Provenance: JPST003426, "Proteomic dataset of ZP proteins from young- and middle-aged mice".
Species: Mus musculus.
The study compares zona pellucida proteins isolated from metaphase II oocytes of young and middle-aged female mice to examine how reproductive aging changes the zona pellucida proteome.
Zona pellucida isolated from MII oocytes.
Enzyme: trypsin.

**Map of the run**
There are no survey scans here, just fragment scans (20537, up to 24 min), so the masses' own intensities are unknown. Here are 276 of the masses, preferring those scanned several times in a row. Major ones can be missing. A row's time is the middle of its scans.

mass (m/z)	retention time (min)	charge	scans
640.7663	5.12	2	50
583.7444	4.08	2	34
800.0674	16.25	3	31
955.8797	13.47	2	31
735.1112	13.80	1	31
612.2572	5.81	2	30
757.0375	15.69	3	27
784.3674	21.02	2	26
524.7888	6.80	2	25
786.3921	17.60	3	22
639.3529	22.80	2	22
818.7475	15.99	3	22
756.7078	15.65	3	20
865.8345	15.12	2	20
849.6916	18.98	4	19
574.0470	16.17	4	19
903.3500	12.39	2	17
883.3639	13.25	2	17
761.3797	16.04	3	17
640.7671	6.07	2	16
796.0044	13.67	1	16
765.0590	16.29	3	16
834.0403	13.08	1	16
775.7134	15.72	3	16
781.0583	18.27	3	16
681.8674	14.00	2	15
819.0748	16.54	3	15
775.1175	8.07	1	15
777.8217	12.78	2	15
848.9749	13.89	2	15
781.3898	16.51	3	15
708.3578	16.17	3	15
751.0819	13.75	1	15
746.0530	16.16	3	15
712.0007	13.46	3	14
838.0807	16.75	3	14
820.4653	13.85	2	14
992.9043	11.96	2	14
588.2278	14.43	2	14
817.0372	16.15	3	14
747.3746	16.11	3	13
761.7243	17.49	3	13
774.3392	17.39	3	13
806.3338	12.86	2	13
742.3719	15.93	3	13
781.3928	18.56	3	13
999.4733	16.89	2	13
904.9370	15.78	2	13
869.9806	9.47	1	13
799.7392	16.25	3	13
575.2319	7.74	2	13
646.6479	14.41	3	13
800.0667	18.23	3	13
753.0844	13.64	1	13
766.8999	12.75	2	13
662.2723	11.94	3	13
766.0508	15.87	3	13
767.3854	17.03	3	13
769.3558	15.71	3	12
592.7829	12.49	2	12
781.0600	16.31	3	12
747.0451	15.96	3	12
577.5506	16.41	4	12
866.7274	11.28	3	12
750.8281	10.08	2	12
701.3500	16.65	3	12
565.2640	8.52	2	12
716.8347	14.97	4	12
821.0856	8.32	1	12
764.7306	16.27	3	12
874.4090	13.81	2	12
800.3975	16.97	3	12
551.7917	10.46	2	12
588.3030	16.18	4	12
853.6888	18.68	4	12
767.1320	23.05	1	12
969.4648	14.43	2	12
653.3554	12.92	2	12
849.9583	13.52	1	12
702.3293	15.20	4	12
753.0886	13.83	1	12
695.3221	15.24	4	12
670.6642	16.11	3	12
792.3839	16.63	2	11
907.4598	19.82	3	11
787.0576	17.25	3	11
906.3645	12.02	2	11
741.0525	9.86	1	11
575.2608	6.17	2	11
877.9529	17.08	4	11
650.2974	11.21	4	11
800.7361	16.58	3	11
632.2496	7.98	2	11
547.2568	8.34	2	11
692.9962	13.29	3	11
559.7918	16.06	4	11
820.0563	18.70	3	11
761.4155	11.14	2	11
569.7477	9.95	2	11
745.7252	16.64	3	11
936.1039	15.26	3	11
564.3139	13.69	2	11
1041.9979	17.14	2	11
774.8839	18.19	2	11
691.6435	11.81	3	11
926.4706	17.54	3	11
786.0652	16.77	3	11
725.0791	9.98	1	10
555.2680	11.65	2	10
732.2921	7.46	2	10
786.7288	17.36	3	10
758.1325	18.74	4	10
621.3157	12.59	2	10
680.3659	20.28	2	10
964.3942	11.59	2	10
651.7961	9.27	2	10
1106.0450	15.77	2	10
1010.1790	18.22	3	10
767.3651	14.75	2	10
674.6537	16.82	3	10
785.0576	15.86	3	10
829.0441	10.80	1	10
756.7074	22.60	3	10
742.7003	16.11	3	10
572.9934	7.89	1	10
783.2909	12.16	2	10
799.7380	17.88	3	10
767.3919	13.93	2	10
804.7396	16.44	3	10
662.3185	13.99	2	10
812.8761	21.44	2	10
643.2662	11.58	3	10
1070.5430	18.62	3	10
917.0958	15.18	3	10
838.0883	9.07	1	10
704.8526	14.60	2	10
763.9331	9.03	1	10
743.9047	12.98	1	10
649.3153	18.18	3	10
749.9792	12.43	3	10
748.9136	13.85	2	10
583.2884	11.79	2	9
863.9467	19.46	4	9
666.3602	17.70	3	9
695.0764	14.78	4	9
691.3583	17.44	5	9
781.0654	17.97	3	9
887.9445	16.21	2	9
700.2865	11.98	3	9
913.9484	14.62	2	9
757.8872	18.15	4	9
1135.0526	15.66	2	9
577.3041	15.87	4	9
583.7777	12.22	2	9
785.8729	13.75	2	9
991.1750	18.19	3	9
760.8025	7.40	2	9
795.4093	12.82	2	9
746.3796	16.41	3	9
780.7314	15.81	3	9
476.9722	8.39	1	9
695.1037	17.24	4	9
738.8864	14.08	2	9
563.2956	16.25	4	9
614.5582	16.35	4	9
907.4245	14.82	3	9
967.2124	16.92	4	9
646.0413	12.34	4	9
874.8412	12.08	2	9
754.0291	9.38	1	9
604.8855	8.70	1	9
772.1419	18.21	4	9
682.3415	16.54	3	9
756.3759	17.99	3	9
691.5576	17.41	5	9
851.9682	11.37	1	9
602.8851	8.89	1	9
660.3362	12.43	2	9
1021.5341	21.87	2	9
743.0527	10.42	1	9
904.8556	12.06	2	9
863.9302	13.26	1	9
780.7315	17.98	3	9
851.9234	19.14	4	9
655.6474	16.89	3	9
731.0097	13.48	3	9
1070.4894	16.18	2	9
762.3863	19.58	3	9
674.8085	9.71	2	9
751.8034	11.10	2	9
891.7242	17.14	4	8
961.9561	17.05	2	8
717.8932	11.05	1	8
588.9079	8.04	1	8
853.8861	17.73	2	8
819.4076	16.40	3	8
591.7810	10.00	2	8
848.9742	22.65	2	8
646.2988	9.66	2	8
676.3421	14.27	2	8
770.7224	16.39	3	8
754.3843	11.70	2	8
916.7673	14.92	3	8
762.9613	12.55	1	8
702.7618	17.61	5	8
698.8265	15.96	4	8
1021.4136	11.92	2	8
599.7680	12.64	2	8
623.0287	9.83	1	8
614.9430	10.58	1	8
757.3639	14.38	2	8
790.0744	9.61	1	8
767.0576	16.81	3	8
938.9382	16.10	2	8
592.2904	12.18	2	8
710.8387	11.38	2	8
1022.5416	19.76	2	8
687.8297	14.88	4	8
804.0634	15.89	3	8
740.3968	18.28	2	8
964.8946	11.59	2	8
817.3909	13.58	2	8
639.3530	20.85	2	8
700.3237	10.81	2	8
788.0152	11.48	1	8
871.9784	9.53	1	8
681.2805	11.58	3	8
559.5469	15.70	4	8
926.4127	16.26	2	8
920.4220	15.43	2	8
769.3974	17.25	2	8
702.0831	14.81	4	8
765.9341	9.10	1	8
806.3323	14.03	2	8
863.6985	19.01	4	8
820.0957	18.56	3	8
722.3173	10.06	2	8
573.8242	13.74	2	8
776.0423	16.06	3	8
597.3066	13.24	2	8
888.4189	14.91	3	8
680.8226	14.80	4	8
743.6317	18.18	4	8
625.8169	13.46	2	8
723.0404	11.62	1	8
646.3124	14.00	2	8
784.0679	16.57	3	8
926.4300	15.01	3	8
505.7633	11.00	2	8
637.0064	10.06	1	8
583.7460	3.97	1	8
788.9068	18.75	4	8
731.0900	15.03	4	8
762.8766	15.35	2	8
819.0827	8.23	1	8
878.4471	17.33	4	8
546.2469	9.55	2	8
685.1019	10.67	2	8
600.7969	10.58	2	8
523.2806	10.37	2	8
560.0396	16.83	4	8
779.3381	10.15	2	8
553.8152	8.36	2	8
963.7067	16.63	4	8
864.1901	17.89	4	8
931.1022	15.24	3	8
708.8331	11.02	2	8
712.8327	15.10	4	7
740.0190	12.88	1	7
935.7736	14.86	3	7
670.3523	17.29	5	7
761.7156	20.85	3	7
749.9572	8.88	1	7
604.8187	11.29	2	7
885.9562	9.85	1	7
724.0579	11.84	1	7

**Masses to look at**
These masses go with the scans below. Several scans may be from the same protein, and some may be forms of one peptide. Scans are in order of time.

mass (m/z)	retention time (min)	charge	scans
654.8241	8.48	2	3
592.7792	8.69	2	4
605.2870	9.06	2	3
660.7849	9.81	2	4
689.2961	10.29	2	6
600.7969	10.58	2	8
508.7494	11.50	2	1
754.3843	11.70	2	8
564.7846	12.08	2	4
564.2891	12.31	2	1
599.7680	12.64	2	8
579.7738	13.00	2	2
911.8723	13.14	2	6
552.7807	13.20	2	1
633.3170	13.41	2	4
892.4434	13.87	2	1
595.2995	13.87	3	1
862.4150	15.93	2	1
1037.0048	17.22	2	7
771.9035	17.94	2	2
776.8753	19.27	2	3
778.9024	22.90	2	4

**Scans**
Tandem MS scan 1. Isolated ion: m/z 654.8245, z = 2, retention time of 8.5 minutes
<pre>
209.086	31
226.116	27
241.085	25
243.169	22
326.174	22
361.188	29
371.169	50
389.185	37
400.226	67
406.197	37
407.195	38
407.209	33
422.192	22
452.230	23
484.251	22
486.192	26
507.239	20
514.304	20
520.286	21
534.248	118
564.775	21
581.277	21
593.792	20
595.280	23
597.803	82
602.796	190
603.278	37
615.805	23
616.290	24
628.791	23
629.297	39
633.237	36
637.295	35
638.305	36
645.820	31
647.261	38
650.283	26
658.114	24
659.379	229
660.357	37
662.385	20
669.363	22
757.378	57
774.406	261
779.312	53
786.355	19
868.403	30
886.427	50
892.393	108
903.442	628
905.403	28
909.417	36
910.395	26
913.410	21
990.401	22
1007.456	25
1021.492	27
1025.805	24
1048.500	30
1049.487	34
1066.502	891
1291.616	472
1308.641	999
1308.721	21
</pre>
Top candidate: NKYEDEINKR (0.99)
Peak assignments:
<pre>
209.086	31 ?
226.116	27 b(2)-NH3
241.085	25 ?
243.169	22 ?
326.174	22 ?
361.188	29 ?
371.169	50 ?
389.185	37 b(3)-NH3
400.226	67 y(3)-NH3
406.197	37 b(3)
407.195	38 ?
407.209	33 ?
422.192	22 ?
452.230	23 y(7)(2+)
484.251	22 ?
486.192	26 ?
507.239	20 ?
514.304	20 ?
520.286	21 ?
534.248	118 ?
564.775	21 ?
581.277	21 ?
593.792	20 ?
595.280	23 ?
597.803	82 y(9)(2+)
602.796	190 ?
603.278	37 ?
615.805	23 ?
616.290	24 ?
628.791	23 ?
629.297	39 ?
633.237	36 b(5)-NH3
637.295	35 ?
638.305	36 ?
645.820	31 prec-H2O(2+)
647.261	38 ?
650.283	26 b(5)
658.114	24 ?
659.379	229 y(5)
660.357	37 ?
662.385	20 ?
669.363	22 ?
757.378	57 y(6)-NH3
774.406	261 y(6)
779.312	53 b(6)
786.355	19 ?
868.403	30 ?
886.427	50 y(7)-NH3
892.393	108 b(7)
903.442	628 y(7)
905.403	28 ?
909.417	36 ?
910.395	26 ?
913.410	21 ?
990.401	22 ?
1007.456	25 ?
1021.492	27 ?
1025.805	24 ?
1048.500	30 y(8)-H2O
1049.487	34 y(8)-NH3
1066.502	891 y(8)
1291.616	472 ?
1308.641	999 prec
1308.721	21 ?
</pre>

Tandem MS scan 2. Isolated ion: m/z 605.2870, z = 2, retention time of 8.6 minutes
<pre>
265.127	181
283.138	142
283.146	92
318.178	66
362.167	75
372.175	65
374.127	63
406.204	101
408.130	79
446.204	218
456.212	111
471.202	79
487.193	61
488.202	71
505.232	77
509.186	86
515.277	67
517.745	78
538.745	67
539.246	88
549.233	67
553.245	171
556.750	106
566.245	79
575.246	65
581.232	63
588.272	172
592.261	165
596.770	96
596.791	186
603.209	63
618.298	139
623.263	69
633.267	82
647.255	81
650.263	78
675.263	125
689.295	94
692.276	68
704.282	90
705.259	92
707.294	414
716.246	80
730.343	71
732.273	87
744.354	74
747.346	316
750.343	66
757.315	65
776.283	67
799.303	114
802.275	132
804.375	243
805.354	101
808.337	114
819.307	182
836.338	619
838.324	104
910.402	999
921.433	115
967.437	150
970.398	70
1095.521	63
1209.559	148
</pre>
Top candidate: NK[Carbamidomethyl]YEDEINK (0.45); else [Carbamidomethyl]-NKYEDEINK (0.30)
Peak assignments under the best match:
<pre>
265.127	181 ?
283.138	142 b(2)-NH3
283.146	92 ?
318.178	66 ?
362.167	75 ?
372.175	65 ?
374.127	63 ?
406.204	101 ?
408.130	79 ?
446.204	218 b(3)-NH3
456.212	111 ?
471.202	79 ?
487.193	61 ?
488.202	71 ?
505.232	77 ?
509.186	86 ?
515.277	67 ?
517.745	78 ?
538.745	67 ?
539.246	88 ?
549.233	67 ?
553.245	171 ?
556.750	106 ?
566.245	79 ?
575.246	65 b(4)-NH3
581.232	63 ?
588.272	172 ?
592.261	165 b(4)
596.770	96 prec-NH3(2+)
596.791	186 ?
603.209	63 ?
618.298	139 y(5)
623.263	69 ?
633.267	82 ?
647.255	81 ?
650.263	78 ?
675.263	125 ?
689.295	94 b(5)-H2O
692.276	68 ?
704.282	90 ?
705.259	92 ?
707.294	414 b(5)
716.246	80 ?
730.343	71 ?
732.273	87 ?
744.354	74 ?
747.346	316 y(6)
750.343	66 ?
757.315	65 ?
776.283	67 ?
799.303	114 ?
802.275	132 ?
804.375	243 ?
805.354	101 ?
808.337	114 a(6)
819.307	182 b(6)-NH3
836.338	619 b(6)
838.324	104 ?
910.402	999 y(7)
921.433	115 ?
967.437	150 ?
970.398	70 ?
1095.521	63 y(8)
1209.559	148 prec
</pre>

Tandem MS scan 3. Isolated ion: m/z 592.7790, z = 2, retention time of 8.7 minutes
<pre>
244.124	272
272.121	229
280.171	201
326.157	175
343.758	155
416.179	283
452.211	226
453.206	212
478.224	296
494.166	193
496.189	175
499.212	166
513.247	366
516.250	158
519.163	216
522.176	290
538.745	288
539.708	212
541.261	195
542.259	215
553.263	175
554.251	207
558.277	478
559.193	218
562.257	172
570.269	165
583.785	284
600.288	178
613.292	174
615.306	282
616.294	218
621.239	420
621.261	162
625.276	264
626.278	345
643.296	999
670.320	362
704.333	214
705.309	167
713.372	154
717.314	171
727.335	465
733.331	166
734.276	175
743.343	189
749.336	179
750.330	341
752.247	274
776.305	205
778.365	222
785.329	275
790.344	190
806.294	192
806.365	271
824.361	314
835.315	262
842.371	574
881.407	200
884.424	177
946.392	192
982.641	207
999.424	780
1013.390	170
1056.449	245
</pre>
Top candidate: KDVD[Carbamidomethyl]GAYMTK (0.55); else [Carbamidomethyl]-KDVDGAYMTK (0.05)
Peak assignments under the best match:
<pre>
244.124	272 b(2)
272.121	229 ?
280.171	201 ?
326.157	175 ?
343.758	155 ?
416.179	283 ?
452.211	226 ?
453.206	212 ?
478.224	296 ?
494.166	193 ?
496.189	175 ?
499.212	166 ?
513.247	366 ?
516.250	158 ?
519.163	216 ?
522.176	290 ?
538.745	288 ?
539.708	212 ?
541.261	195 ?
542.259	215 y(4)
553.263	175 ?
554.251	207 b(5)-H2O
558.277	478 ?
559.193	218 ?
562.257	172 ?
570.269	165 ?
583.785	284 prec-H2O(2+)
600.288	178 ?
613.292	174 y(5)
615.306	282 a(6)
616.294	218 ?
621.239	420 ?
621.261	162 ?
625.276	264 b(6)-H2O
626.278	345 b(6)-NH3
643.296	999 b(6)
670.320	362 y(6)
704.333	214 ?
705.309	167 ?
713.372	154 ?
717.314	171 ?
727.335	465 ?
733.331	166 ?
734.276	175 ?
743.343	189 ?
749.336	179 ?
750.330	341 ?
752.247	274 ?
776.305	205 ?
778.365	222 a(7)
785.329	275 ?
790.344	190 ?
806.294	192 ?
806.365	271 b(7)
824.361	314 y(7)-H2O
835.315	262 ?
842.371	574 y(7)
881.407	200 ?
884.424	177 ?
946.392	192 ?
982.641	207 ?
999.424	780 ?
1013.390	170 ?
1056.449	245 y(9)
</pre>

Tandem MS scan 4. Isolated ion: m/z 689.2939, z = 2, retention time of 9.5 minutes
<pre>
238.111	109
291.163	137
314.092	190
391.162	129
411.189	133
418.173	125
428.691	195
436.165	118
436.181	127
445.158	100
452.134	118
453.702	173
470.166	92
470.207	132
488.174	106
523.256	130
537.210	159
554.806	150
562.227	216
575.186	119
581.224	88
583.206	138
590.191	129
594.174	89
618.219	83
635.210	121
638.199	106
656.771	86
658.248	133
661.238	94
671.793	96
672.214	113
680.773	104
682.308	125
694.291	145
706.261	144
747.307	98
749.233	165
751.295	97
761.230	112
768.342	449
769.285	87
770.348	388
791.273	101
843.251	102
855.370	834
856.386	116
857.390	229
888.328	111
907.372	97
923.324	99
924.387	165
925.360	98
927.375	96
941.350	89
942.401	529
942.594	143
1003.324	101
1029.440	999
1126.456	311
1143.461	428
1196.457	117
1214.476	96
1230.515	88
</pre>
Top candidate: FSNSSSSNEFSK[Carbamidomethyl] (0.20); else FSNSSSSNE[Carbamidomethyl]FSK (0.10)
Peak assignments under the best match:
<pre>
238.111	109 ?
291.163	137 y(2)
314.092	190 ?
391.162	129 ?
411.189	133 ?
418.173	125 b(4)-H2O
428.691	195 ?
436.165	118 ?
436.181	127 b(4)
445.158	100 ?
452.134	118 ?
453.702	173 ?
470.166	92 ?
470.207	132 ?
488.174	106 ?
523.256	130 ?
537.210	159 ?
554.806	150 ?
562.227	216 ?
575.186	119 ?
581.224	88 ?
583.206	138 ?
590.191	129 ?
594.174	89 ?
618.219	83 ?
635.210	121 ?
638.199	106 ?
656.771	86 ?
658.248	133 ?
661.238	94 ?
671.793	96 ?
672.214	113 ?
680.773	104 prec-NH3(2+)
682.308	125 ?
694.291	145 ?
706.261	144 ?
747.307	98 ?
749.233	165 ?
751.295	97 ?
761.230	112 ?
768.342	449 y(6)
769.285	87 ?
770.348	388 ?
791.273	101 ?
843.251	102 ?
855.370	834 y(7)
856.386	116 ?
857.390	229 ?
888.328	111 ?
907.372	97 ?
923.324	99 b(9)-NH3
924.387	165 y(8)-H2O
925.360	98 ?
927.375	96 ?
941.350	89 ?
942.401	529 y(8)
942.594	143 ?
1003.324	101 ?
1029.440	999 y(9)
1126.456	311 y(10)-NH3
1143.461	428 y(10)
1196.457	117 ?
1214.476	96 ?
1230.515	88 y(11)
</pre>

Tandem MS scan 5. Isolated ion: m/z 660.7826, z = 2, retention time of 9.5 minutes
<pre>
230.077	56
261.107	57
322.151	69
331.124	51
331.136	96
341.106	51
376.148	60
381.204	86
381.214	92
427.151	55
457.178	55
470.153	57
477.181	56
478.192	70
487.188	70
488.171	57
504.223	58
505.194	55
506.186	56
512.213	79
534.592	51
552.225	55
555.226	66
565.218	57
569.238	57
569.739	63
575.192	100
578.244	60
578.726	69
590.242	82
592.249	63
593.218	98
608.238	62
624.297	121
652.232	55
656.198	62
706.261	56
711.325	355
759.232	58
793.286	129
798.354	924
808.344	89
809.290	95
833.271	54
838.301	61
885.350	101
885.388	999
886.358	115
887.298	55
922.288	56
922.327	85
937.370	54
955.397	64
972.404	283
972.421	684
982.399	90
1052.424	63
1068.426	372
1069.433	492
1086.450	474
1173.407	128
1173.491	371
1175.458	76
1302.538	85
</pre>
Top candidate: FSNSSSSNEFSK (0.99)
Peak assignments:
<pre>
230.077	56 ?
261.107	57 ?
322.151	69 ?
331.124	51 int SNE
331.136	96 b(3)-H2O
341.106	51 ?
376.148	60 ?
381.204	86 ?
381.214	92 y(3)
427.151	55 ?
457.178	55 ?
470.153	57 ?
477.181	56 ?
478.192	70 y(9)-NH3(2+)
487.188	70 ?
488.171	57 ?
504.223	58 ?
505.194	55 b(5)-H2O
506.186	56 b(5)-NH3
512.213	79 ?
534.592	51 ?
552.225	55 ?
555.226	66 ?
565.218	57 ?
569.238	57 ?
569.739	63 ?
575.192	100 ?
578.244	60 y(11)-H2O(2+)
578.726	69 y(11)-NH3(2+)
590.242	82 ?
592.249	63 ?
593.218	98 b(6)-NH3
608.238	62 ?
624.297	121 y(5)
652.232	55 ?
656.198	62 ?
706.261	56 ?
711.325	355 y(6)
759.232	58 ?
793.286	129 ?
798.354	924 y(7)
808.344	89 ?
809.290	95 ?
833.271	54 ?
838.301	61 ?
885.350	101 ?
885.388	999 y(8)
886.358	115 ?
887.298	55 ?
922.288	56 ?
922.327	85 ?
937.370	54 ?
955.397	64 y(9)-NH3
972.404	283 ?
972.421	684 y(9)
982.399	90 ?
1052.424	63 ?
1068.426	372 ?
1069.433	492 b(10)-H2O
1086.450	474 y(10)
1173.407	128 ?
1173.491	371 y(11)
1175.458	76 ?
1302.538	85 ?
</pre>

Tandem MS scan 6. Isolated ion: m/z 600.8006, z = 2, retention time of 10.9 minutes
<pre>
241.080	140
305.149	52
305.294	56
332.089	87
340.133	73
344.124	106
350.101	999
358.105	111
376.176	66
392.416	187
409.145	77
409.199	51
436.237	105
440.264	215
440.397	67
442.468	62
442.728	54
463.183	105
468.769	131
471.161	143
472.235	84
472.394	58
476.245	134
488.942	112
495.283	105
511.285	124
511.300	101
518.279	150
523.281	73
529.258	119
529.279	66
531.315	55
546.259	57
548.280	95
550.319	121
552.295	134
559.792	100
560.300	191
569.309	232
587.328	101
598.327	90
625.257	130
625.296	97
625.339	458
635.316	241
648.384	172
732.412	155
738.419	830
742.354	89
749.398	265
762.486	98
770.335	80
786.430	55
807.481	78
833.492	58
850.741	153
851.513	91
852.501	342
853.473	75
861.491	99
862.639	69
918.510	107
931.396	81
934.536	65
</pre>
Top candidate: DSM[Oxidation]LLNAH[Carbamidomethyl]VK (0.70)
Peak assignments:
<pre>
241.080	140 ?
305.149	52 ?
305.294	56 ?
332.089	87 b(3)-H2O
340.133	73 ?
344.124	106 ?
350.101	999 b(3)
358.105	111 ?
376.176	66 ?
392.416	187 ?
409.145	77 ?
409.199	51 ?
436.237	105 ?
440.264	215 y(3)
440.397	67 ?
442.468	62 ?
442.728	54 ?
463.183	105 b(4)
468.769	131 ?
471.161	143 ?
472.235	84 ?
472.394	58 ?
476.245	134 ?
488.942	112 ?
495.283	105 ?
511.285	124 ?
511.300	101 y(4)
518.279	150 ?
523.281	73 ?
529.258	119 ?
529.279	66 ?
531.315	55 ?
546.259	57 ?
548.280	95 ?
550.319	121 ?
552.295	134 ?
559.792	100 ?
560.300	191 ?
569.309	232 ?
587.328	101 ?
598.327	90 ?
625.257	130 ?
625.296	97 ?
625.339	458 y(5)
635.316	241 ?
648.384	172 ?
732.412	155 ?
738.419	830 y(6)
742.354	89 ?
749.398	265 ?
762.486	98 ?
770.335	80 ?
786.430	55 ?
807.481	78 ?
833.492	58 ?
850.741	153 ?
851.513	91 y(7)
852.501	342 ?
853.473	75 ?
861.491	99 ?
862.639	69 ?
918.510	107 ?
931.396	81 ?
934.536	65 ?
</pre>

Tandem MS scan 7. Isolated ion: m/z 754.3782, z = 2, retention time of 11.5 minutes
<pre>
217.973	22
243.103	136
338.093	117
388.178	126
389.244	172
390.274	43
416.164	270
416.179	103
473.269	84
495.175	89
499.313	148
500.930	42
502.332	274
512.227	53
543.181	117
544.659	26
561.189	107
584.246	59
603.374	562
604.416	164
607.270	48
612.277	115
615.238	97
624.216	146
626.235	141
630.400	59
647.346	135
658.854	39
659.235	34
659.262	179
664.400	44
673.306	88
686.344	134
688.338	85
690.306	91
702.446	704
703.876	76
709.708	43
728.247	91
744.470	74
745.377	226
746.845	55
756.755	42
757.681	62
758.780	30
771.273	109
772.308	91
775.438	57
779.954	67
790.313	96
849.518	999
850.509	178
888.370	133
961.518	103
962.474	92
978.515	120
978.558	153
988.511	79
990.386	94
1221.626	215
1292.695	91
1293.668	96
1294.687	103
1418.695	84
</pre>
Top candidate: TNAENEFVTIK[Glutaryl]K (0.75); else TNAENEFVTIKK[Glutaryl] (0.15)
Peak assignments under the best match:
<pre>
217.973	22 ?
243.103	136 ?
338.093	117 ?
388.178	126 ?
389.244	172 y(2)
390.274	43 ?
416.164	270 ?
416.179	103 b(4)
473.269	84 ?
495.175	89 ?
499.313	148 ?
500.930	42 ?
502.332	274 y(3)
512.227	53 ?
543.181	117 ?
544.659	26 ?
561.189	107 ?
584.246	59 ?
603.374	562 y(4)
604.416	164 ?
607.270	48 ?
612.277	115 ?
615.238	97 ?
624.216	146 ?
626.235	141 ?
630.400	59 ?
647.346	135 ?
658.854	39 ?
659.235	34 ?
659.262	179 b(6)
664.400	44 ?
673.306	88 ?
686.344	134 ?
688.338	85 ?
690.306	91 ?
702.446	704 y(5)
703.876	76 y(11)(2+)
709.708	43 ?
728.247	91 ?
744.470	74 ?
745.377	226 prec-H2O(2+)
746.845	55 ?
756.755	42 ?
757.681	62 ?
758.780	30 ?
771.273	109 ?
772.308	91 ?
775.438	57 ?
779.954	67 ?
790.313	96 ?
849.518	999 y(6)
850.509	178 ?
888.370	133 b(8)-NH3
961.518	103 y(7)-NH3
962.474	92 ?
978.515	120 ?
978.558	153 y(7)
988.511	79 ?
990.386	94 ?
1221.626	215 y(9)
1292.695	91 y(10)
1293.668	96 ?
1294.687	103 ?
1418.695	84 ?
</pre>

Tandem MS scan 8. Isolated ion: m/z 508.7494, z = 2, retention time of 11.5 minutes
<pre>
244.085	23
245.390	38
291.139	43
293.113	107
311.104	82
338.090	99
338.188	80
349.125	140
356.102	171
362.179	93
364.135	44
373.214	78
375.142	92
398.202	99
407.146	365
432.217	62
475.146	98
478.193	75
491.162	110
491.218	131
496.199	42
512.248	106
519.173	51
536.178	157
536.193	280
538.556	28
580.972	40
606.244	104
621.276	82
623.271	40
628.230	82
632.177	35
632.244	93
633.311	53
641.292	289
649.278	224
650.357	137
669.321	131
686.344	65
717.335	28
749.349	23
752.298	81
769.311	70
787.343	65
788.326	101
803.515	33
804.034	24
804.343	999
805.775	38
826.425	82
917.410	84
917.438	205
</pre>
Top candidate: VIYENEIH (0.99)
Peak assignments:
<pre>
244.085	23 ?
245.390	38 ?
291.139	43 ?
293.113	107 ?
311.104	82 ?
338.090	99 ?
338.188	80 ?
349.125	140 ?
356.102	171 ?
362.179	93 ?
364.135	44 ?
373.214	78 ?
375.142	92 ?
398.202	99 y(3)
407.146	365 ?
432.217	62 ?
475.146	98 ?
478.193	75 ?
491.162	110 ?
491.218	131 ?
496.199	42 ?
512.248	106 y(4)
519.173	51 ?
536.178	157 ?
536.193	280 ?
538.556	28 ?
580.972	40 ?
606.244	104 ?
621.276	82 ?
623.271	40 y(5)-H2O
628.230	82 ?
632.177	35 ?
632.244	93 ?
633.311	53 ?
641.292	289 y(5)
649.278	224 ?
650.357	137 ?
669.321	131 ?
686.344	65 ?
717.335	28 ?
749.349	23 ?
752.298	81 ?
769.311	70 ?
787.343	65 ?
788.326	101 ?
803.515	33 ?
804.034	24 ?
804.343	999 y(6)
805.775	38 ?
826.425	82 ?
917.410	84 ?
917.438	205 y(7)
</pre>

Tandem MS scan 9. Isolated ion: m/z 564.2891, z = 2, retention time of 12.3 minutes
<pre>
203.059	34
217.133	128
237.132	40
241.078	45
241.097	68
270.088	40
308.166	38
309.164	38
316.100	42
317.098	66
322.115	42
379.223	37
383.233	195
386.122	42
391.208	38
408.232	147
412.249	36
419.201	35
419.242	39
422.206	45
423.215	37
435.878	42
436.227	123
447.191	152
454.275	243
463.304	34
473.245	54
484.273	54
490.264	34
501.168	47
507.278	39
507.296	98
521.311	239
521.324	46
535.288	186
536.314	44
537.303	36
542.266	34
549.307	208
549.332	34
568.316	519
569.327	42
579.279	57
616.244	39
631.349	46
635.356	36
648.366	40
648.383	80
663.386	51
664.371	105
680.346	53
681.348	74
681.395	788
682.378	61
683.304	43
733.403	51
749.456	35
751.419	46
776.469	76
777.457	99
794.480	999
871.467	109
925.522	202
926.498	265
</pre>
Top candidate: DSMLLNAHVK (0.99)
Peak assignments:
<pre>
203.059	34 ?
217.133	128 ?
237.132	40 int HV
241.078	45 ?
241.097	68 ?
270.088	40 ?
308.166	38 ?
309.164	38 ?
316.100	42 b(3)-H2O
317.098	66 ?
322.115	42 ?
379.223	37 ?
383.233	195 y(3)
386.122	42 ?
391.208	38 ?
408.232	147 ?
412.249	36 int LLNA
419.201	35 ?
419.242	39 ?
422.206	45 ?
423.215	37 ?
435.878	42 ?
436.227	123 int LNAH
447.191	152 b(4)
454.275	243 y(4)
463.304	34 ?
473.245	54 ?
484.273	54 ?
490.264	34 ?
501.168	47 ?
507.278	39 ?
507.296	98 ?
521.311	239 ?
521.324	46 ?
535.288	186 ?
536.314	44 ?
537.303	36 ?
542.266	34 b(5)-H2O
549.307	208 ?
549.332	34 ?
568.316	519 y(5)
569.327	42 ?
579.279	57 ?
616.244	39 ?
631.349	46 ?
635.356	36 ?
648.366	40 ?
648.383	80 ?
663.386	51 ?
664.371	105 y(6)-NH3
680.346	53 ?
681.348	74 ?
681.395	788 y(6)
682.378	61 ?
683.304	43 ?
733.403	51 ?
749.456	35 ?
751.419	46 ?
776.469	76 ?
777.457	99 y(7)-NH3
794.480	999 y(7)
871.467	109 ?
925.522	202 y(8)
926.498	265 ?
</pre>

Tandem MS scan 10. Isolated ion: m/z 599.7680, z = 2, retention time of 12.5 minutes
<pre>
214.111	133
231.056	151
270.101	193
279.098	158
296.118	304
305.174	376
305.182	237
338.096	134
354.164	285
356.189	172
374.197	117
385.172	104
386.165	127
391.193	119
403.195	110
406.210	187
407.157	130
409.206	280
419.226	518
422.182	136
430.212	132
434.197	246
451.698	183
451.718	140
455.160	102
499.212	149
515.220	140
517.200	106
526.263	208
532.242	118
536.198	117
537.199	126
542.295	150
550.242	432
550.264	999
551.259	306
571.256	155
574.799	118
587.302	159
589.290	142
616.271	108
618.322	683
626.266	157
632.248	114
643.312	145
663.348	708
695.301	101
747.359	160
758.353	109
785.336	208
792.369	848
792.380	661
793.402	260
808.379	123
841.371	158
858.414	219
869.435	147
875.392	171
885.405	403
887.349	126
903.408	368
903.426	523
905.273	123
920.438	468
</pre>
Top candidate: none found

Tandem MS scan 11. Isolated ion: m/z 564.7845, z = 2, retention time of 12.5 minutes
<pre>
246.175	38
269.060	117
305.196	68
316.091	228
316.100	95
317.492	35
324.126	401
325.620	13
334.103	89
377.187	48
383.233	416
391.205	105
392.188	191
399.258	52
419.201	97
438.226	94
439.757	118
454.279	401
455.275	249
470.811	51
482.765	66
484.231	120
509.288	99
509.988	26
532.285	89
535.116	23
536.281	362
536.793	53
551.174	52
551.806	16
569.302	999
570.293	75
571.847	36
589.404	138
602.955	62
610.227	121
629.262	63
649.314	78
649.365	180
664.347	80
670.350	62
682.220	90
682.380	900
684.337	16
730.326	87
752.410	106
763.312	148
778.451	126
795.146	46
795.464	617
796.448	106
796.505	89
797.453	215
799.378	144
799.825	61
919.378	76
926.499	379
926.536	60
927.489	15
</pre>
Relative to scan 9, the neutral mass is about 0.99 Da heavier. Recurring here: that scan's y(3) and y(4). Moved by the same mass: scan 9's y(5) to 569.302, y(6) to 682.380, y(7) to 795.464, y(8) to 926.499.
Top candidate: DSMLLN[Deamidated]AHVK (0.98)
Peak assignments:
<pre>
246.175	38 y(2)
269.060	117 ?
305.196	68 ?
316.091	228 ?
316.100	95 b(3)-H2O
317.492	35 ?
324.126	401 int N[Deamidated]AH
325.620	13 ?
334.103	89 b(3)
377.187	48 ?
383.233	416 y(3)
391.205	105 ?
392.188	191 ?
399.258	52 ?
419.201	97 ?
438.226	94 ?
439.757	118 ?
454.279	401 y(4)
455.275	249 ?
470.811	51 ?
482.765	66 ?
484.231	120 ?
509.288	99 ?
509.988	26 ?
532.285	89 ?
535.116	23 ?
536.281	362 ?
536.793	53 ?
551.174	52 ?
551.806	16 ?
569.302	999 y(5)
570.293	75 ?
571.847	36 ?
589.404	138 ?
602.955	62 ?
610.227	121 ?
629.262	63 ?
649.314	78 ?
649.365	180 ?
664.347	80 ?
670.350	62 ?
682.220	90 ?
682.380	900 y(6)
684.337	16 ?
730.326	87 ?
752.410	106 ?
763.312	148 ?
778.451	126 y(7)-NH3
795.146	46 ?
795.464	617 y(7)
796.448	106 ?
796.505	89 ?
797.453	215 ?
799.378	144 ?
799.825	61 ?
919.378	76 ?
926.499	379 y(8)
926.536	60 ?
927.489	15 ?
</pre>

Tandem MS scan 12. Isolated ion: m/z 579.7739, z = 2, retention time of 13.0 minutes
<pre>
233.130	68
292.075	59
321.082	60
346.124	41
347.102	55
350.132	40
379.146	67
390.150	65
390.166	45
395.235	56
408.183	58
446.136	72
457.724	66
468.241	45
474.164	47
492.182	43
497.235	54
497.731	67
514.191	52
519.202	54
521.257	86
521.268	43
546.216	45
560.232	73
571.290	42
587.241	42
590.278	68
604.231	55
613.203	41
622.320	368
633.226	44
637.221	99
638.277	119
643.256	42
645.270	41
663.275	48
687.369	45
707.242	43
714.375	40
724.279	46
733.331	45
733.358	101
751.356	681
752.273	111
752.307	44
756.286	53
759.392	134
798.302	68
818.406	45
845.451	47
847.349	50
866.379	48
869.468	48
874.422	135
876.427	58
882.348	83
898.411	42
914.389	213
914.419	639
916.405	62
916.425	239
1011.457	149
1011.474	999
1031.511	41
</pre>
Top candidate: FPYETC[Carbamidomethyl]TIK (0.99)
Peak assignments:
<pre>
233.130	68 ?
292.075	59 ?
321.082	60 ?
346.124	41 ?
347.102	55 ?
350.132	40 ?
379.146	67 ?
390.150	65 ?
390.166	45 ?
395.235	56 ?
408.183	58 b(3)
446.136	72 ?
457.724	66 y(7)(2+)
468.241	45 ?
474.164	47 ?
492.182	43 ?
497.235	54 y(8)-H2O(2+)
497.731	67 y(8)-NH3(2+)
514.191	52 ?
519.202	54 ?
521.257	86 ?
521.268	43 y(4)
546.216	45 ?
560.232	73 ?
571.290	42 ?
587.241	42 ?
590.278	68 ?
604.231	55 ?
613.203	41 ?
622.320	368 y(5)
633.226	44 ?
637.221	99 ?
638.277	119 b(5)
643.256	42 ?
645.270	41 ?
663.275	48 ?
687.369	45 ?
707.242	43 ?
714.375	40 ?
724.279	46 ?
733.331	45 ?
733.358	101 y(6)-H2O
751.356	681 y(6)
752.273	111 ?
752.307	44 ?
756.286	53 ?
759.392	134 ?
798.302	68 b(6)
818.406	45 ?
845.451	47 ?
847.349	50 ?
866.379	48 ?
869.468	48 ?
874.422	135 ?
876.427	58 ?
882.348	83 ?
898.411	42 ?
914.389	213 ?
914.419	639 y(7)
916.405	62 ?
916.425	239 ?
1011.457	149 ?
1011.474	999 y(8)
1031.511	41 ?
</pre>

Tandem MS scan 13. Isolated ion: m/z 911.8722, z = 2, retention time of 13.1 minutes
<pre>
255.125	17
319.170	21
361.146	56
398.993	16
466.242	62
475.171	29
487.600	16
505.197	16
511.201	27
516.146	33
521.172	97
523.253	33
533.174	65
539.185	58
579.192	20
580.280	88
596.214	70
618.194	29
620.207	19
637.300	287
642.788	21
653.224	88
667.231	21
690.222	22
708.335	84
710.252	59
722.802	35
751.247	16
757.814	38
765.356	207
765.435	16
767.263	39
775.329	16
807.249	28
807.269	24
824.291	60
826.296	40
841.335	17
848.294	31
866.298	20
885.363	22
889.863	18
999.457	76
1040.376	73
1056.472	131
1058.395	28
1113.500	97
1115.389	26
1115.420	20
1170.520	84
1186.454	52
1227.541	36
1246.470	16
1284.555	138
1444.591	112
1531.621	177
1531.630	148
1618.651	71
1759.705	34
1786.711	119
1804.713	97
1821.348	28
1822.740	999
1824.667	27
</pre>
Top candidate: [Carbamidomethyl]-FSSC[Carbamidomethyl]GGGGGSFGAGGGFGSR (0.85)
Peak assignments:
<pre>
255.125	17 ?
319.170	21 y(3)
361.146	56 b(3)-H2O
398.993	16 ?
466.242	62 y(4)
475.171	29 ?
487.600	16 ?
505.197	16 ?
511.201	27 ?
516.146	33 ?
521.172	97 b(4)-H2O
523.253	33 y(5)
533.174	65 ?
539.185	58 b(4)
579.192	20 ?
580.280	88 y(6)
596.214	70 b(5)
618.194	29 ?
620.207	19 ?
637.300	287 y(7)
642.788	21 y(16)(2+)
653.224	88 b(6)
667.231	21 ?
690.222	22 ?
708.335	84 y(8)
710.252	59 b(7)
722.802	35 y(17)(2+)
751.247	16 ?
757.814	38 y(18)-NH3(2+)
765.356	207 y(9)
765.435	16 ?
767.263	39 b(8)
775.329	16 ?
807.249	28 ?
807.269	24 ?
824.291	60 b(9)
826.296	40 ?
841.335	17 ?
848.294	31 ?
866.298	20 ?
885.363	22 ?
889.863	18 ?
999.457	76 y(11)
1040.376	73 b(11)-H2O
1056.472	131 y(12)
1058.395	28 b(11)
1113.500	97 y(13)
1115.389	26 ?
1115.420	20 b(12)
1170.520	84 y(14)
1186.454	52 b(13)
1227.541	36 y(15)
1246.470	16 ?
1284.555	138 y(16)
1444.591	112 y(17)
1531.621	177 ?
1531.630	148 y(18)
1618.651	71 y(19)
1759.705	34 ?
1786.711	119 ?
1804.713	97 ?
1821.348	28 ?
1822.740	999 prec
1824.667	27 ?
</pre>

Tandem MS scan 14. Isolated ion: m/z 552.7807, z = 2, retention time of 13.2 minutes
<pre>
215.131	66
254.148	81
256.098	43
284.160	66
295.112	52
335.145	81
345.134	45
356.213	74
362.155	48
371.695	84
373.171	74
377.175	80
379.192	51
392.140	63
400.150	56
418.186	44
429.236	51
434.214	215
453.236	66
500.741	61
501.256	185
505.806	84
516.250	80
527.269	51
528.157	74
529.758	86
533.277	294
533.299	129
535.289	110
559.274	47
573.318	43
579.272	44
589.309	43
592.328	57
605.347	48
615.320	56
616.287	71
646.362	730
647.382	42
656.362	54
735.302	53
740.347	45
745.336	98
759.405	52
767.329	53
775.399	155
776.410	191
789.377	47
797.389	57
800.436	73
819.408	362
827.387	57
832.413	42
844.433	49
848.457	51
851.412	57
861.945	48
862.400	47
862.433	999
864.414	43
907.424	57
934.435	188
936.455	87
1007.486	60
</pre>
Top candidate: EISEIVVC[Carbamidomethyl]R (0.99)
Peak assignments:
<pre>
215.131	66 ?
254.148	81 ?
256.098	43 ?
284.160	66 ?
295.112	52 ?
335.145	81 y(2)
345.134	45 ?
356.213	74 ?
362.155	48 ?
371.695	84 ?
373.171	74 ?
377.175	80 ?
379.192	51 y(6)-H2O(2+)
392.140	63 ?
400.150	56 ?
418.186	44 ?
429.236	51 ?
434.214	215 y(3)
453.236	66 ?
500.741	61 ?
501.256	185 ?
505.806	84 ?
516.250	80 y(4)-NH3
527.269	51 ?
528.157	74 ?
529.758	86 ?
533.277	294 y(4)
533.299	129 ?
535.289	110 ?
559.274	47 ?
573.318	43 ?
579.272	44 ?
589.309	43 ?
592.328	57 ?
605.347	48 ?
615.320	56 ?
616.287	71 ?
646.362	730 y(5)
647.382	42 ?
656.362	54 ?
735.302	53 ?
740.347	45 ?
745.336	98 ?
759.405	52 ?
767.329	53 ?
775.399	155 y(6)
776.410	191 ?
789.377	47 ?
797.389	57 ?
800.436	73 ?
819.408	362 ?
827.387	57 ?
832.413	42 ?
844.433	49 y(7)-H2O
848.457	51 ?
851.412	57 ?
861.945	48 ?
862.400	47 ?
862.433	999 y(7)
864.414	43 ?
907.424	57 ?
934.435	188 ?
936.455	87 ?
1007.486	60 ?
</pre>

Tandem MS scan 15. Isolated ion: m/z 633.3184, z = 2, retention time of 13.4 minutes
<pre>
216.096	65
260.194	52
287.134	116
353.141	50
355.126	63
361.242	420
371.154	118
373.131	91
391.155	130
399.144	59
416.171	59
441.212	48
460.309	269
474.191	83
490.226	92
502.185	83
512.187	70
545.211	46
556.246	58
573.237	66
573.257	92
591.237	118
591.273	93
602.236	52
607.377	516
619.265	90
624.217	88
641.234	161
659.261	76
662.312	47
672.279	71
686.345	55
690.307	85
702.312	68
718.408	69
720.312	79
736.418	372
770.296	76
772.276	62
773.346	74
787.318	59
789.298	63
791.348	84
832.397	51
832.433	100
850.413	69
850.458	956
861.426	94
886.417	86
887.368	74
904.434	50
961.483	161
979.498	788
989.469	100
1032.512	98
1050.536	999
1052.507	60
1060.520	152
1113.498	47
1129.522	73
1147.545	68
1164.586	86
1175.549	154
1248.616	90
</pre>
Top candidate: TNAENEFVTIK (0.99)
Peak assignments:
<pre>
216.096	65 b(2)
260.194	52 y(2)
287.134	116 b(3)
353.141	50 ?
355.126	63 ?
361.242	420 y(3)
371.154	118 ?
373.131	91 int ENE
391.155	130 int NEF
399.144	59 b(4)-NH3
416.171	59 b(4)
441.212	48 ?
460.309	269 y(4)
474.191	83 ?
490.226	92 int NEFV
502.185	83 ?
512.187	70 ?
545.211	46 ?
556.246	58 ?
573.237	66 ?
573.257	92 ?
591.237	118 ?
591.273	93 ?
602.236	52 ?
607.377	516 y(5)
619.265	90 ?
624.217	88 ?
641.234	161 ?
659.261	76 b(6)
662.312	47 ?
672.279	71 ?
686.345	55 ?
690.307	85 ?
702.312	68 ?
718.408	69 y(6)-H2O
720.312	79 ?
736.418	372 y(6)
770.296	76 ?
772.276	62 ?
773.346	74 ?
787.318	59 ?
789.298	63 b(7)-NH3
791.348	84 ?
832.397	51 ?
832.433	100 ?
850.413	69 ?
850.458	956 y(7)
861.426	94 ?
886.417	86 ?
887.368	74 ?
904.434	50 ?
961.483	161 y(8)-H2O
979.498	788 y(8)
989.469	100 ?
1032.512	98 ?
1050.536	999 y(9)
1052.507	60 ?
1060.520	152 ?
1113.498	47 ?
1129.522	73 ?
1147.545	68 y(10)-NH3
1164.586	86 y(10)
1175.549	154 ?
1248.616	90 ?
</pre>

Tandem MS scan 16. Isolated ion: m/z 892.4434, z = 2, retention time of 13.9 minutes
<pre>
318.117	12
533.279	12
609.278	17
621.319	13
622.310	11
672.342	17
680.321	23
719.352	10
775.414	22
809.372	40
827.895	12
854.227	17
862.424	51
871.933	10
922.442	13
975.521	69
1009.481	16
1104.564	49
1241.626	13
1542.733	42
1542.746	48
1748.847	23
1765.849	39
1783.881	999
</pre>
Relative to scan 14, this peptide measures about 679.33 Da heavier. Recurring here: scan 14's y(4), y(6) and y(7).
Top candidate: IQAETHEISEIVVC[Carbamidomethyl]R (0.90)
Peak assignments:
<pre>
318.117	12 y(2)-NH3
533.279	12 y(4)
609.278	17 ?
621.319	13 y(10)(2+)
622.310	11 ?
672.342	17 ?
680.321	23 b(6)
719.352	10 ?
775.414	22 y(6)
809.372	40 b(7)
827.895	12 ?
854.227	17 ?
862.424	51 y(7)
871.933	10 ?
922.442	13 b(8)
975.521	69 y(8)
1009.481	16 b(9)
1104.564	49 y(9)
1241.626	13 y(10)
1542.733	42 ?
1542.746	48 y(13)
1748.847	23 ?
1765.849	39 ?
1783.881	999 prec
</pre>

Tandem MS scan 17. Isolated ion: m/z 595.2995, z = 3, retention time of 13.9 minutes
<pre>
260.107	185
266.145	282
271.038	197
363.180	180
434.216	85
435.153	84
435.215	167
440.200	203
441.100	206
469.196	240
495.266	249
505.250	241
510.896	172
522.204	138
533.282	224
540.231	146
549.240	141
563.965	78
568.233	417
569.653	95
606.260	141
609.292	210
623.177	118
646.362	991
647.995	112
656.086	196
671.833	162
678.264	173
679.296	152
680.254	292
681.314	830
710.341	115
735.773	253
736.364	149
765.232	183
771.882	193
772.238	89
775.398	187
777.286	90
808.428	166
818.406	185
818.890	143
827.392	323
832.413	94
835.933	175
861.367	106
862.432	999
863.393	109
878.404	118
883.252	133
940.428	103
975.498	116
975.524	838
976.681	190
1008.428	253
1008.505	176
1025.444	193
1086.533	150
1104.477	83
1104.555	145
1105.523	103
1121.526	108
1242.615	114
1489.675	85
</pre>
The same neutral mass as scan 16, in a different charge state and at about the same time. Recurring here: that scan's y(4), y(6), y(7), y(8) and y(9).
Top candidate: IQAETHEISEIVVC[Carbamidomethyl]R (0.99)
Peak assignments:
<pre>
260.107	185 ?
266.145	282 ?
271.038	197 ?
363.180	180 ?
434.216	85 y(3)
435.153	84 ?
435.215	167 ?
440.200	203 ?
441.100	206 ?
469.196	240 ?
495.266	249 ?
505.250	241 b(9)(2+)
510.896	172 ?
522.204	138 ?
533.282	224 y(4)
540.231	146 ?
549.240	141 ?
563.965	78 ?
568.233	417 ?
569.653	95 ?
606.260	141 ?
609.292	210 ?
623.177	118 ?
646.362	991 y(5)
647.995	112 ?
656.086	196 ?
671.833	162 y(11)(2+)
678.264	173 ?
679.296	152 ?
680.254	292 ?
681.314	830 ?
710.341	115 ?
735.773	253 ?
736.364	149 y(12)(2+)
765.232	183 ?
771.882	193 y(13)(2+)
772.238	89 ?
775.398	187 y(6)
777.286	90 ?
808.428	166 ?
818.406	185 ?
818.890	143 ?
827.392	323 y(14)-NH3(2+)
832.413	94 ?
835.933	175 ?
861.367	106 ?
862.432	999 y(7)
863.393	109 ?
878.404	118 ?
883.252	133 ?
940.428	103 ?
975.498	116 ?
975.524	838 y(8)
976.681	190 ?
1008.428	253 ?
1008.505	176 ?
1025.444	193 ?
1086.533	150 y(9)-H2O
1104.477	83 ?
1104.555	145 y(9)
1105.523	103 ?
1121.526	108 b(10)-NH3
1242.615	114 ?
1489.675	85 ?
</pre>

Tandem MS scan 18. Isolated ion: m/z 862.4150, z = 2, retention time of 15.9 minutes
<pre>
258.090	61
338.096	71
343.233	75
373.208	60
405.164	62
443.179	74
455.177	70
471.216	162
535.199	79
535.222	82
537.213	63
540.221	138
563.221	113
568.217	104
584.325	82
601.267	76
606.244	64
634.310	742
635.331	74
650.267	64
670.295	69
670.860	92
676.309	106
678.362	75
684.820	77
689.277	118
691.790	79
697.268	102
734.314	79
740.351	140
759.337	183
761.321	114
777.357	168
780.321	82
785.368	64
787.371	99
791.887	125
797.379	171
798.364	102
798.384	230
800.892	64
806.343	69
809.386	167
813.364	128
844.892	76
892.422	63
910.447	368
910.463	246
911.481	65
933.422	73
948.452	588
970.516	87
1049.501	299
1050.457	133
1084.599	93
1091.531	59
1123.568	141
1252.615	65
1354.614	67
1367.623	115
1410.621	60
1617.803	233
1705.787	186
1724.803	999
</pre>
Top candidate: NLQDENVLYPEFNK selected as M+1 (0.90)
Peak assignments:
<pre>
258.090	61 ?
338.096	71 ?
343.233	75 ?
373.208	60 ?
405.164	62 ?
443.179	74 ?
455.177	70 ?
471.216	162 b(4)
535.199	79 ?
535.222	82 ?
537.213	63 ?
540.221	138 ?
563.221	113 ?
568.217	104 ?
584.325	82 ?
601.267	76 ?
606.244	64 ?
634.310	742 y(5)
635.331	74 ?
650.267	64 ?
670.295	69 ?
670.860	92 ?
676.309	106 ?
678.362	75 ?
684.820	77 ?
689.277	118 ?
691.790	79 ?
697.268	102 b(6)-NH3
734.314	79 ?
740.351	140 ?
759.337	183 ?
761.321	114 ?
777.357	168 ?
780.321	82 ?
785.368	64 a(7)
787.371	99 ?
791.887	125 ?
797.379	171 y(6)
798.364	102 ?
798.384	230 y(6) M+1
800.892	64 ?
806.343	69 ?
809.386	167 ?
813.364	128 b(7)
844.892	76 ?
892.422	63 ?
910.447	368 ?
910.463	246 y(7)
911.481	65 ?
933.422	73 ?
948.452	588 ?
970.516	87 ?
1049.501	299 ?
1050.457	133 ?
1084.599	93 ?
1091.531	59 ?
1123.568	141 y(9)
1252.615	65 y(10)
1354.614	67 ?
1367.623	115 y(11)
1410.621	60 ?
1617.803	233 ?
1705.787	186 ?
1724.803	999 ?
</pre>

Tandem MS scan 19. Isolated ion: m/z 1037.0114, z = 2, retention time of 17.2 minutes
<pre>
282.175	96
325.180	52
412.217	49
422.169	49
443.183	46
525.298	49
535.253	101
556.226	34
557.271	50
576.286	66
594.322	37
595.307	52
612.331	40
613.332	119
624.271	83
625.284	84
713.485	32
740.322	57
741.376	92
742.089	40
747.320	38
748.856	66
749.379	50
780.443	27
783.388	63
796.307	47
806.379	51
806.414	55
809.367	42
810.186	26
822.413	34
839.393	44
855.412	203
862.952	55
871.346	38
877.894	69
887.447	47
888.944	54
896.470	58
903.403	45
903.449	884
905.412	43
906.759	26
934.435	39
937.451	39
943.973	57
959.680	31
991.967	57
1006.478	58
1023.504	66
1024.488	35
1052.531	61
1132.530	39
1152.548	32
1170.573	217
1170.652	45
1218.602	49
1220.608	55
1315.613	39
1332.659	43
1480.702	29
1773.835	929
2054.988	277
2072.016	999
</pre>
Top candidate: VSLPQSENPAFPGTLIC[Carbamidomethyl]DK (0.99)
Peak assignments:
<pre>
282.175	96 b(3)-H2O
325.180	52 ?
412.217	49 ?
422.169	49 y(3)
443.183	46 ?
525.298	49 b(5)
535.253	101 y(4)
556.226	34 ?
557.271	50 ?
576.286	66 ?
594.322	37 b(6)-H2O
595.307	52 b(6)-NH3
612.331	40 b(6)
613.332	119 ?
624.271	83 ?
625.284	84 ?
713.485	32 ?
740.322	57 ?
741.376	92 b(7)
742.089	40 ?
747.320	38 ?
748.856	66 ?
749.379	50 y(6)
780.443	27 ?
783.388	63 ?
796.307	47 ?
806.379	51 ?
806.414	55 y(7)
809.367	42 ?
810.186	26 ?
822.413	34 ?
839.393	44 ?
855.412	203 b(8)
862.952	55 ?
871.346	38 ?
877.894	69 ?
887.447	47 ?
888.944	54 ?
896.470	58 ?
903.403	45 ?
903.449	884 y(8)
905.412	43 ?
906.759	26 ?
934.435	39 ?
937.451	39 ?
943.973	57 y(17)(2+)
959.680	31 ?
991.967	57 ?
1006.478	58 b(10)-NH3
1023.504	66 b(10)
1024.488	35 ?
1052.531	61 ?
1132.530	39 ?
1152.548	32 b(11)-H2O
1170.573	217 b(11)
1170.652	45 ?
1218.602	49 y(11)
1220.608	55 ?
1315.613	39 y(12)-NH3
1332.659	43 y(12)
1480.702	29 ?
1773.835	929 y(16)
2054.988	277 ?
2072.016	999 ?
</pre>

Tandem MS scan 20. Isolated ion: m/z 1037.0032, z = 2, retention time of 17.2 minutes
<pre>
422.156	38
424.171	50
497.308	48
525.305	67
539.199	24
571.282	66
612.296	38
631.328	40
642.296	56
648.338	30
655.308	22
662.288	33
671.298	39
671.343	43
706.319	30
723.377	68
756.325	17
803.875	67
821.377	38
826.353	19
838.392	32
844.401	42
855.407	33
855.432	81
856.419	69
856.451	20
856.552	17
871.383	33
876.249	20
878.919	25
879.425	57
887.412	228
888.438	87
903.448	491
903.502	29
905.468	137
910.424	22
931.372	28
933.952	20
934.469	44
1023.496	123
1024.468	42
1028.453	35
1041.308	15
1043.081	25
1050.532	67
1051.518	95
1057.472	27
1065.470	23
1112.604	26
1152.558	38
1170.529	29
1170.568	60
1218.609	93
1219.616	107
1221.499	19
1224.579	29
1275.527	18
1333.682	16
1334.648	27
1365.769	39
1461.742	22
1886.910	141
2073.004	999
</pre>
The same precursor as scan 19 and at about the same time. Shared peaks include that scan's b(5), b(8), b(10), b(11), y(8) and y(11).
Top candidate: VSLPQSENPAFPGTLIC[Carbamidomethyl]DK (0.90)
Peak assignments:
<pre>
422.156	38 ?
424.171	50 ?
497.308	48 ?
525.305	67 b(5)
539.199	24 ?
571.282	66 int PAFPGT
612.296	38 ?
631.328	40 ?
642.296	56 ?
648.338	30 y(5)
655.308	22 ?
662.288	33 ?
671.298	39 ?
671.343	43 ?
706.319	30 ?
723.377	68 b(7)-H2O
756.325	17 ?
803.875	67 ?
821.377	38 ?
826.353	19 ?
838.392	32 b(8)-NH3
844.401	42 ?
855.407	33 ?
855.432	81 b(8)
856.419	69 ?
856.451	20 ?
856.552	17 ?
871.383	33 ?
876.249	20 ?
878.919	25 y(16)-NH3(2+)
879.425	57 ?
887.412	228 y(16)(2+)
888.438	87 ?
903.448	491 y(8)
903.502	29 ?
905.468	137 ?
910.424	22 ?
931.372	28 ?
933.952	20 ?
934.469	44 b(9)-H2O
1023.496	123 b(10)
1024.468	42 ?
1028.453	35 ?
1041.308	15 ?
1043.081	25 ?
1050.532	67 y(9)
1051.518	95 ?
1057.472	27 ?
1065.470	23 ?
1112.604	26 ?
1152.558	38 b(11)-H2O
1170.529	29 ?
1170.568	60 b(11)
1218.609	93 y(11)
1219.616	107 y(11) M+1
1221.499	19 ?
1224.579	29 ?
1275.527	18 ?
1333.682	16 ?
1334.648	27 ?
1365.769	39 ?
1461.742	22 ?
1886.910	141 y(17)
2073.004	999 prec
</pre>

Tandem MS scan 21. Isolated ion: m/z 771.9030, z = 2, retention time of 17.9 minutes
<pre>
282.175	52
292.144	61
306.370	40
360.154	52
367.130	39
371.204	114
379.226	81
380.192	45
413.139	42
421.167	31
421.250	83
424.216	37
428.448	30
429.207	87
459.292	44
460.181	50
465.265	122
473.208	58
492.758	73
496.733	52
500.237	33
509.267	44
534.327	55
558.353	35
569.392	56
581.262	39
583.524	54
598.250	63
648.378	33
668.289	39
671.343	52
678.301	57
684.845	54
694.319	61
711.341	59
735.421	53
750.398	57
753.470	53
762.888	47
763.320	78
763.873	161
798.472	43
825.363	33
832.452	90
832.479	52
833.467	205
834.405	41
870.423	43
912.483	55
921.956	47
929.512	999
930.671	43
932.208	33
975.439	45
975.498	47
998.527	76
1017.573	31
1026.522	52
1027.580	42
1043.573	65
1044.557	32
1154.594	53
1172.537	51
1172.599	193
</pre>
Top candidate: ALWENPPSNIVFR (0.99)
Peak assignments:
<pre>
282.175	52 ?
292.144	61 ?
306.370	40 ?
360.154	52 ?
367.130	39 ?
371.204	114 b(3)
379.226	81 ?
380.192	45 ?
413.139	42 ?
421.167	31 ?
421.250	83 y(3)
424.216	37 ?
428.448	30 ?
429.207	87 ?
459.292	44 ?
460.181	50 ?
465.265	122 y(8)(2+)
473.208	58 ?
492.758	73 ?
496.733	52 ?
500.237	33 ?
509.267	44 int PPSNI
534.327	55 y(4)
558.353	35 ?
569.392	56 ?
581.262	39 ?
583.524	54 ?
598.250	63 ?
648.378	33 y(5)
668.289	39 ?
671.343	52 y(11)-NH3(2+)
678.301	57 ?
684.845	54 ?
694.319	61 b(6)-NH3
711.341	59 b(6)
735.421	53 y(6)
750.398	57 ?
753.470	53 ?
762.888	47 prec-H2O(2+)
763.320	78 ?
763.873	161 ?
798.472	43 ?
825.363	33 ?
832.452	90 ?
832.479	52 y(7)
833.467	205 ?
834.405	41 ?
870.423	43 ?
912.483	55 y(8)-NH3
921.956	47 ?
929.512	999 y(8)
930.671	43 ?
932.208	33 ?
975.439	45 ?
975.498	47 ?
998.527	76 ?
1017.573	31 ?
1026.522	52 y(9)-NH3
1027.580	42 ?
1043.573	65 y(9)
1044.557	32 ?
1154.594	53 y(10)-H2O
1172.537	51 ?
1172.599	193 y(10)
</pre>

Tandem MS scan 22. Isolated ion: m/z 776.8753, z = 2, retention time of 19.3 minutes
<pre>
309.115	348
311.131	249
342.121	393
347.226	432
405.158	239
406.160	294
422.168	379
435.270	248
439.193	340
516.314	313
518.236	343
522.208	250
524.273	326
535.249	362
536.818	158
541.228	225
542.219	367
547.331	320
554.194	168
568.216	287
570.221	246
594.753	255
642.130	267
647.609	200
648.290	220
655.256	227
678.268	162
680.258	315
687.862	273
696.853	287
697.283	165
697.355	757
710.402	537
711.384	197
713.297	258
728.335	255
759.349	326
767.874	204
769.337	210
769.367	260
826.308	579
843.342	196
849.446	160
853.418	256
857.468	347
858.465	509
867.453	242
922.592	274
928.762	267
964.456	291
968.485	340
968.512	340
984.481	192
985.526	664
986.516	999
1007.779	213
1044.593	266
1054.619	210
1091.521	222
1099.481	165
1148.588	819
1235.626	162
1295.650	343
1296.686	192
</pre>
Top candidate: C[Carbamidomethyl]PFYQFYLSSLK (0.99)
Peak assignments:
<pre>
309.115	348 ?
311.131	249 ?
342.121	393 ?
347.226	432 y(3)
405.158	239 b(3)
406.160	294 ?
422.168	379 ?
435.270	248 ?
439.193	340 int FYQ
516.314	313 ?
518.236	343 ?
522.208	250 ?
524.273	326 ?
535.249	362 ?
536.818	158 ?
541.228	225 ?
542.219	367 ?
547.331	320 ?
554.194	168 ?
568.216	287 b(4)
570.221	246 ?
594.753	255 ?
642.130	267 ?
647.609	200 ?
648.290	220 ?
655.256	227 ?
678.268	162 b(5)-H2O
680.258	315 ?
687.862	273 ?
696.853	287 y(11)(2+)
697.283	165 ?
697.355	757 ?
710.402	537 y(6)
711.384	197 ?
713.297	258 ?
728.335	255 ?
759.349	326 ?
767.874	204 prec-H2O(2+)
769.337	210 ?
769.367	260 ?
826.308	579 b(6)-NH3
843.342	196 b(6)
849.446	160 ?
853.418	256 ?
857.468	347 y(7)
858.465	509 ?
867.453	242 ?
922.592	274 ?
928.762	267 ?
964.456	291 ?
968.485	340 ?
968.512	340 ?
984.481	192 ?
985.526	664 y(8)
986.516	999 ?
1007.779	213 ?
1044.593	266 ?
1054.619	210 ?
1091.521	222 ?
1099.481	165 ?
1148.588	819 y(9)
1235.626	162 ?
1295.650	343 y(10)
1296.686	192 ?
</pre>

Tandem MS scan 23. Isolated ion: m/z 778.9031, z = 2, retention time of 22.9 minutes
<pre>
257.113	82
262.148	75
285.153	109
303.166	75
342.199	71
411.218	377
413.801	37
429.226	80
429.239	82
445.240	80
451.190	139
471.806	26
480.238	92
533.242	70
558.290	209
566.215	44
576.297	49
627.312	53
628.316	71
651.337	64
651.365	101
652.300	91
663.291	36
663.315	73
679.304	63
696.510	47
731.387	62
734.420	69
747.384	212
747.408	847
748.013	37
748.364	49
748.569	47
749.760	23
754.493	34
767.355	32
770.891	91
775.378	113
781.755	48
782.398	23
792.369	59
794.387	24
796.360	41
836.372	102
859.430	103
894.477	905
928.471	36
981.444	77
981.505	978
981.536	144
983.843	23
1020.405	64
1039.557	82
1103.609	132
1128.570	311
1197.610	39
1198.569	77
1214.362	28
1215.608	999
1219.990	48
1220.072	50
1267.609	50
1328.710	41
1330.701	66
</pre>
Top candidate: DLISFSFPQLFSR (0.99)
Peak assignments:
<pre>
257.113	82 ?
262.148	75 y(2)
285.153	109 ?
303.166	75 ?
342.199	71 b(3)
411.218	377 b(4)-H2O
413.801	37 ?
429.226	80 ?
429.239	82 b(4)
445.240	80 ?
451.190	139 ?
471.806	26 ?
480.238	92 ?
533.242	70 ?
558.290	209 b(5)-H2O
566.215	44 ?
576.297	49 b(5)
627.312	53 ?
628.316	71 ?
651.337	64 ?
651.365	101 ?
652.300	91 ?
663.291	36 ?
663.315	73 ?
679.304	63 ?
696.510	47 ?
731.387	62 ?
734.420	69 ?
747.384	212 ?
747.408	847 y(6)
748.013	37 ?
748.364	49 ?
748.569	47 ?
749.760	23 ?
754.493	34 ?
767.355	32 ?
770.891	91 ?
775.378	113 ?
781.755	48 ?
782.398	23 ?
792.369	59 ?
794.387	24 ?
796.360	41 ?
836.372	102 ?
859.430	103 ?
894.477	905 y(7)
928.471	36 ?
981.444	77 ?
981.505	978 y(8)
981.536	144 ?
983.843	23 ?
1020.405	64 ?
1039.557	82 ?
1103.609	132 ?
1128.570	311 y(9)
1197.610	39 y(10)-H2O
1198.569	77 y(10)-NH3
1214.362	28 ?
1215.608	999 y(10)
1219.990	48 ?
1220.072	50 ?
1267.609	50 ?
1328.710	41 y(11)
1330.701	66 ?
</pre>

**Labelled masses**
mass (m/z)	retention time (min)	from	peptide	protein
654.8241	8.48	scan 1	NKYEDEINKR	KRT1 of Homo sapiens (or a close relative), a contaminant
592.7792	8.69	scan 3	KDVD[Carbamidomethyl]GAYMTK (uncertain)	KRT1 of Homo sapiens (or a close relative), a contaminant, if the peptide is right
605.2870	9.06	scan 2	NK[Carbamidomethyl]YEDEINK (only a guess)	KRT1 of Homo sapiens (or a close relative), a contaminant, if the peptide is right
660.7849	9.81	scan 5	FSNSSSSNEFSK	FLG2 of Homo sapiens, a contaminant
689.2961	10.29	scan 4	FSNSSSSNEFSK[Carbamidomethyl] (only a guess)	FLG2 of Homo sapiens, a contaminant, if the peptide is right
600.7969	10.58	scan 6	DSM[Oxidation]LLNAH[Carbamidomethyl]VK (uncertain)	Zp2, if the peptide is right
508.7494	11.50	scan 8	VIYENEIH	Zp2
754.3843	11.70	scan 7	TNAENEFVTIK[Glutaryl]K (site uncertain)	KRT1 of Homo sapiens (or a close relative), a contaminant
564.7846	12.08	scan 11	DSMLLN[Deamidated]AHVK	Zp2
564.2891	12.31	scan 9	DSMLLNAHVK	Zp2
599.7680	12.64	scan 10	no label	-
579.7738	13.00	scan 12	FPYETC[Carbamidomethyl]TIK	Zp2
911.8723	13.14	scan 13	[Carbamidomethyl]-FSSC[Carbamidomethyl]GGGGGSFGAGGGFGSR	KRT1 of Homo sapiens (or a close relative), a contaminant
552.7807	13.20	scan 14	EISEIVVC[Carbamidomethyl]R	Zp2
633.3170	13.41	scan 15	TNAENEFVTIK	KRT1 of Homo sapiens (or a close relative), a contaminant
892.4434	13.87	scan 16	IQAETHEISEIVVC[Carbamidomethyl]R	Zp2
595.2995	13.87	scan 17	IQAETHEISEIVVC[Carbamidomethyl]R	Zp2
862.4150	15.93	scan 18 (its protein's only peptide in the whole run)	NLQDENVLYPEFNK selected as M+1	Ovgp1 (rests on one peptide)
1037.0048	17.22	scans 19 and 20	VSLPQSENPAFPGTLIC[Carbamidomethyl]DK	Zp2
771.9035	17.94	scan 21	ALWENPPSNIVFR	Zp2
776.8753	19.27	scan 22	C[Carbamidomethyl]PFYQFYLSSLK	Zp2
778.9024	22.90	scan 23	DLISFSFPQLFSR	Zp2

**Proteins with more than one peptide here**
- Scans 1, 7, 13 and 15: 4 peptides of Keratin, type II cytoskeletal 1 (KRT1, P04264, Homo sapiens), a common contaminant. These scans cover residues 46-65 and 268-289 of its 644 residues. 1 of the peptides could also come from a close relative. Scans 2 and 3 may belong here too.
- Scans 8, 9, 11, 12, 14, 16, 17, 19, 20, 21, 22 and 23: 9 peptides of Zona pellucida sperm-binding protein 2 (Zp2, P20239). These scans cover residues 35-53, 97-105, 137-151, 153-165, 324-335, 428-448 and 463-472 of its 713 residues. Scan 6 may belong here too.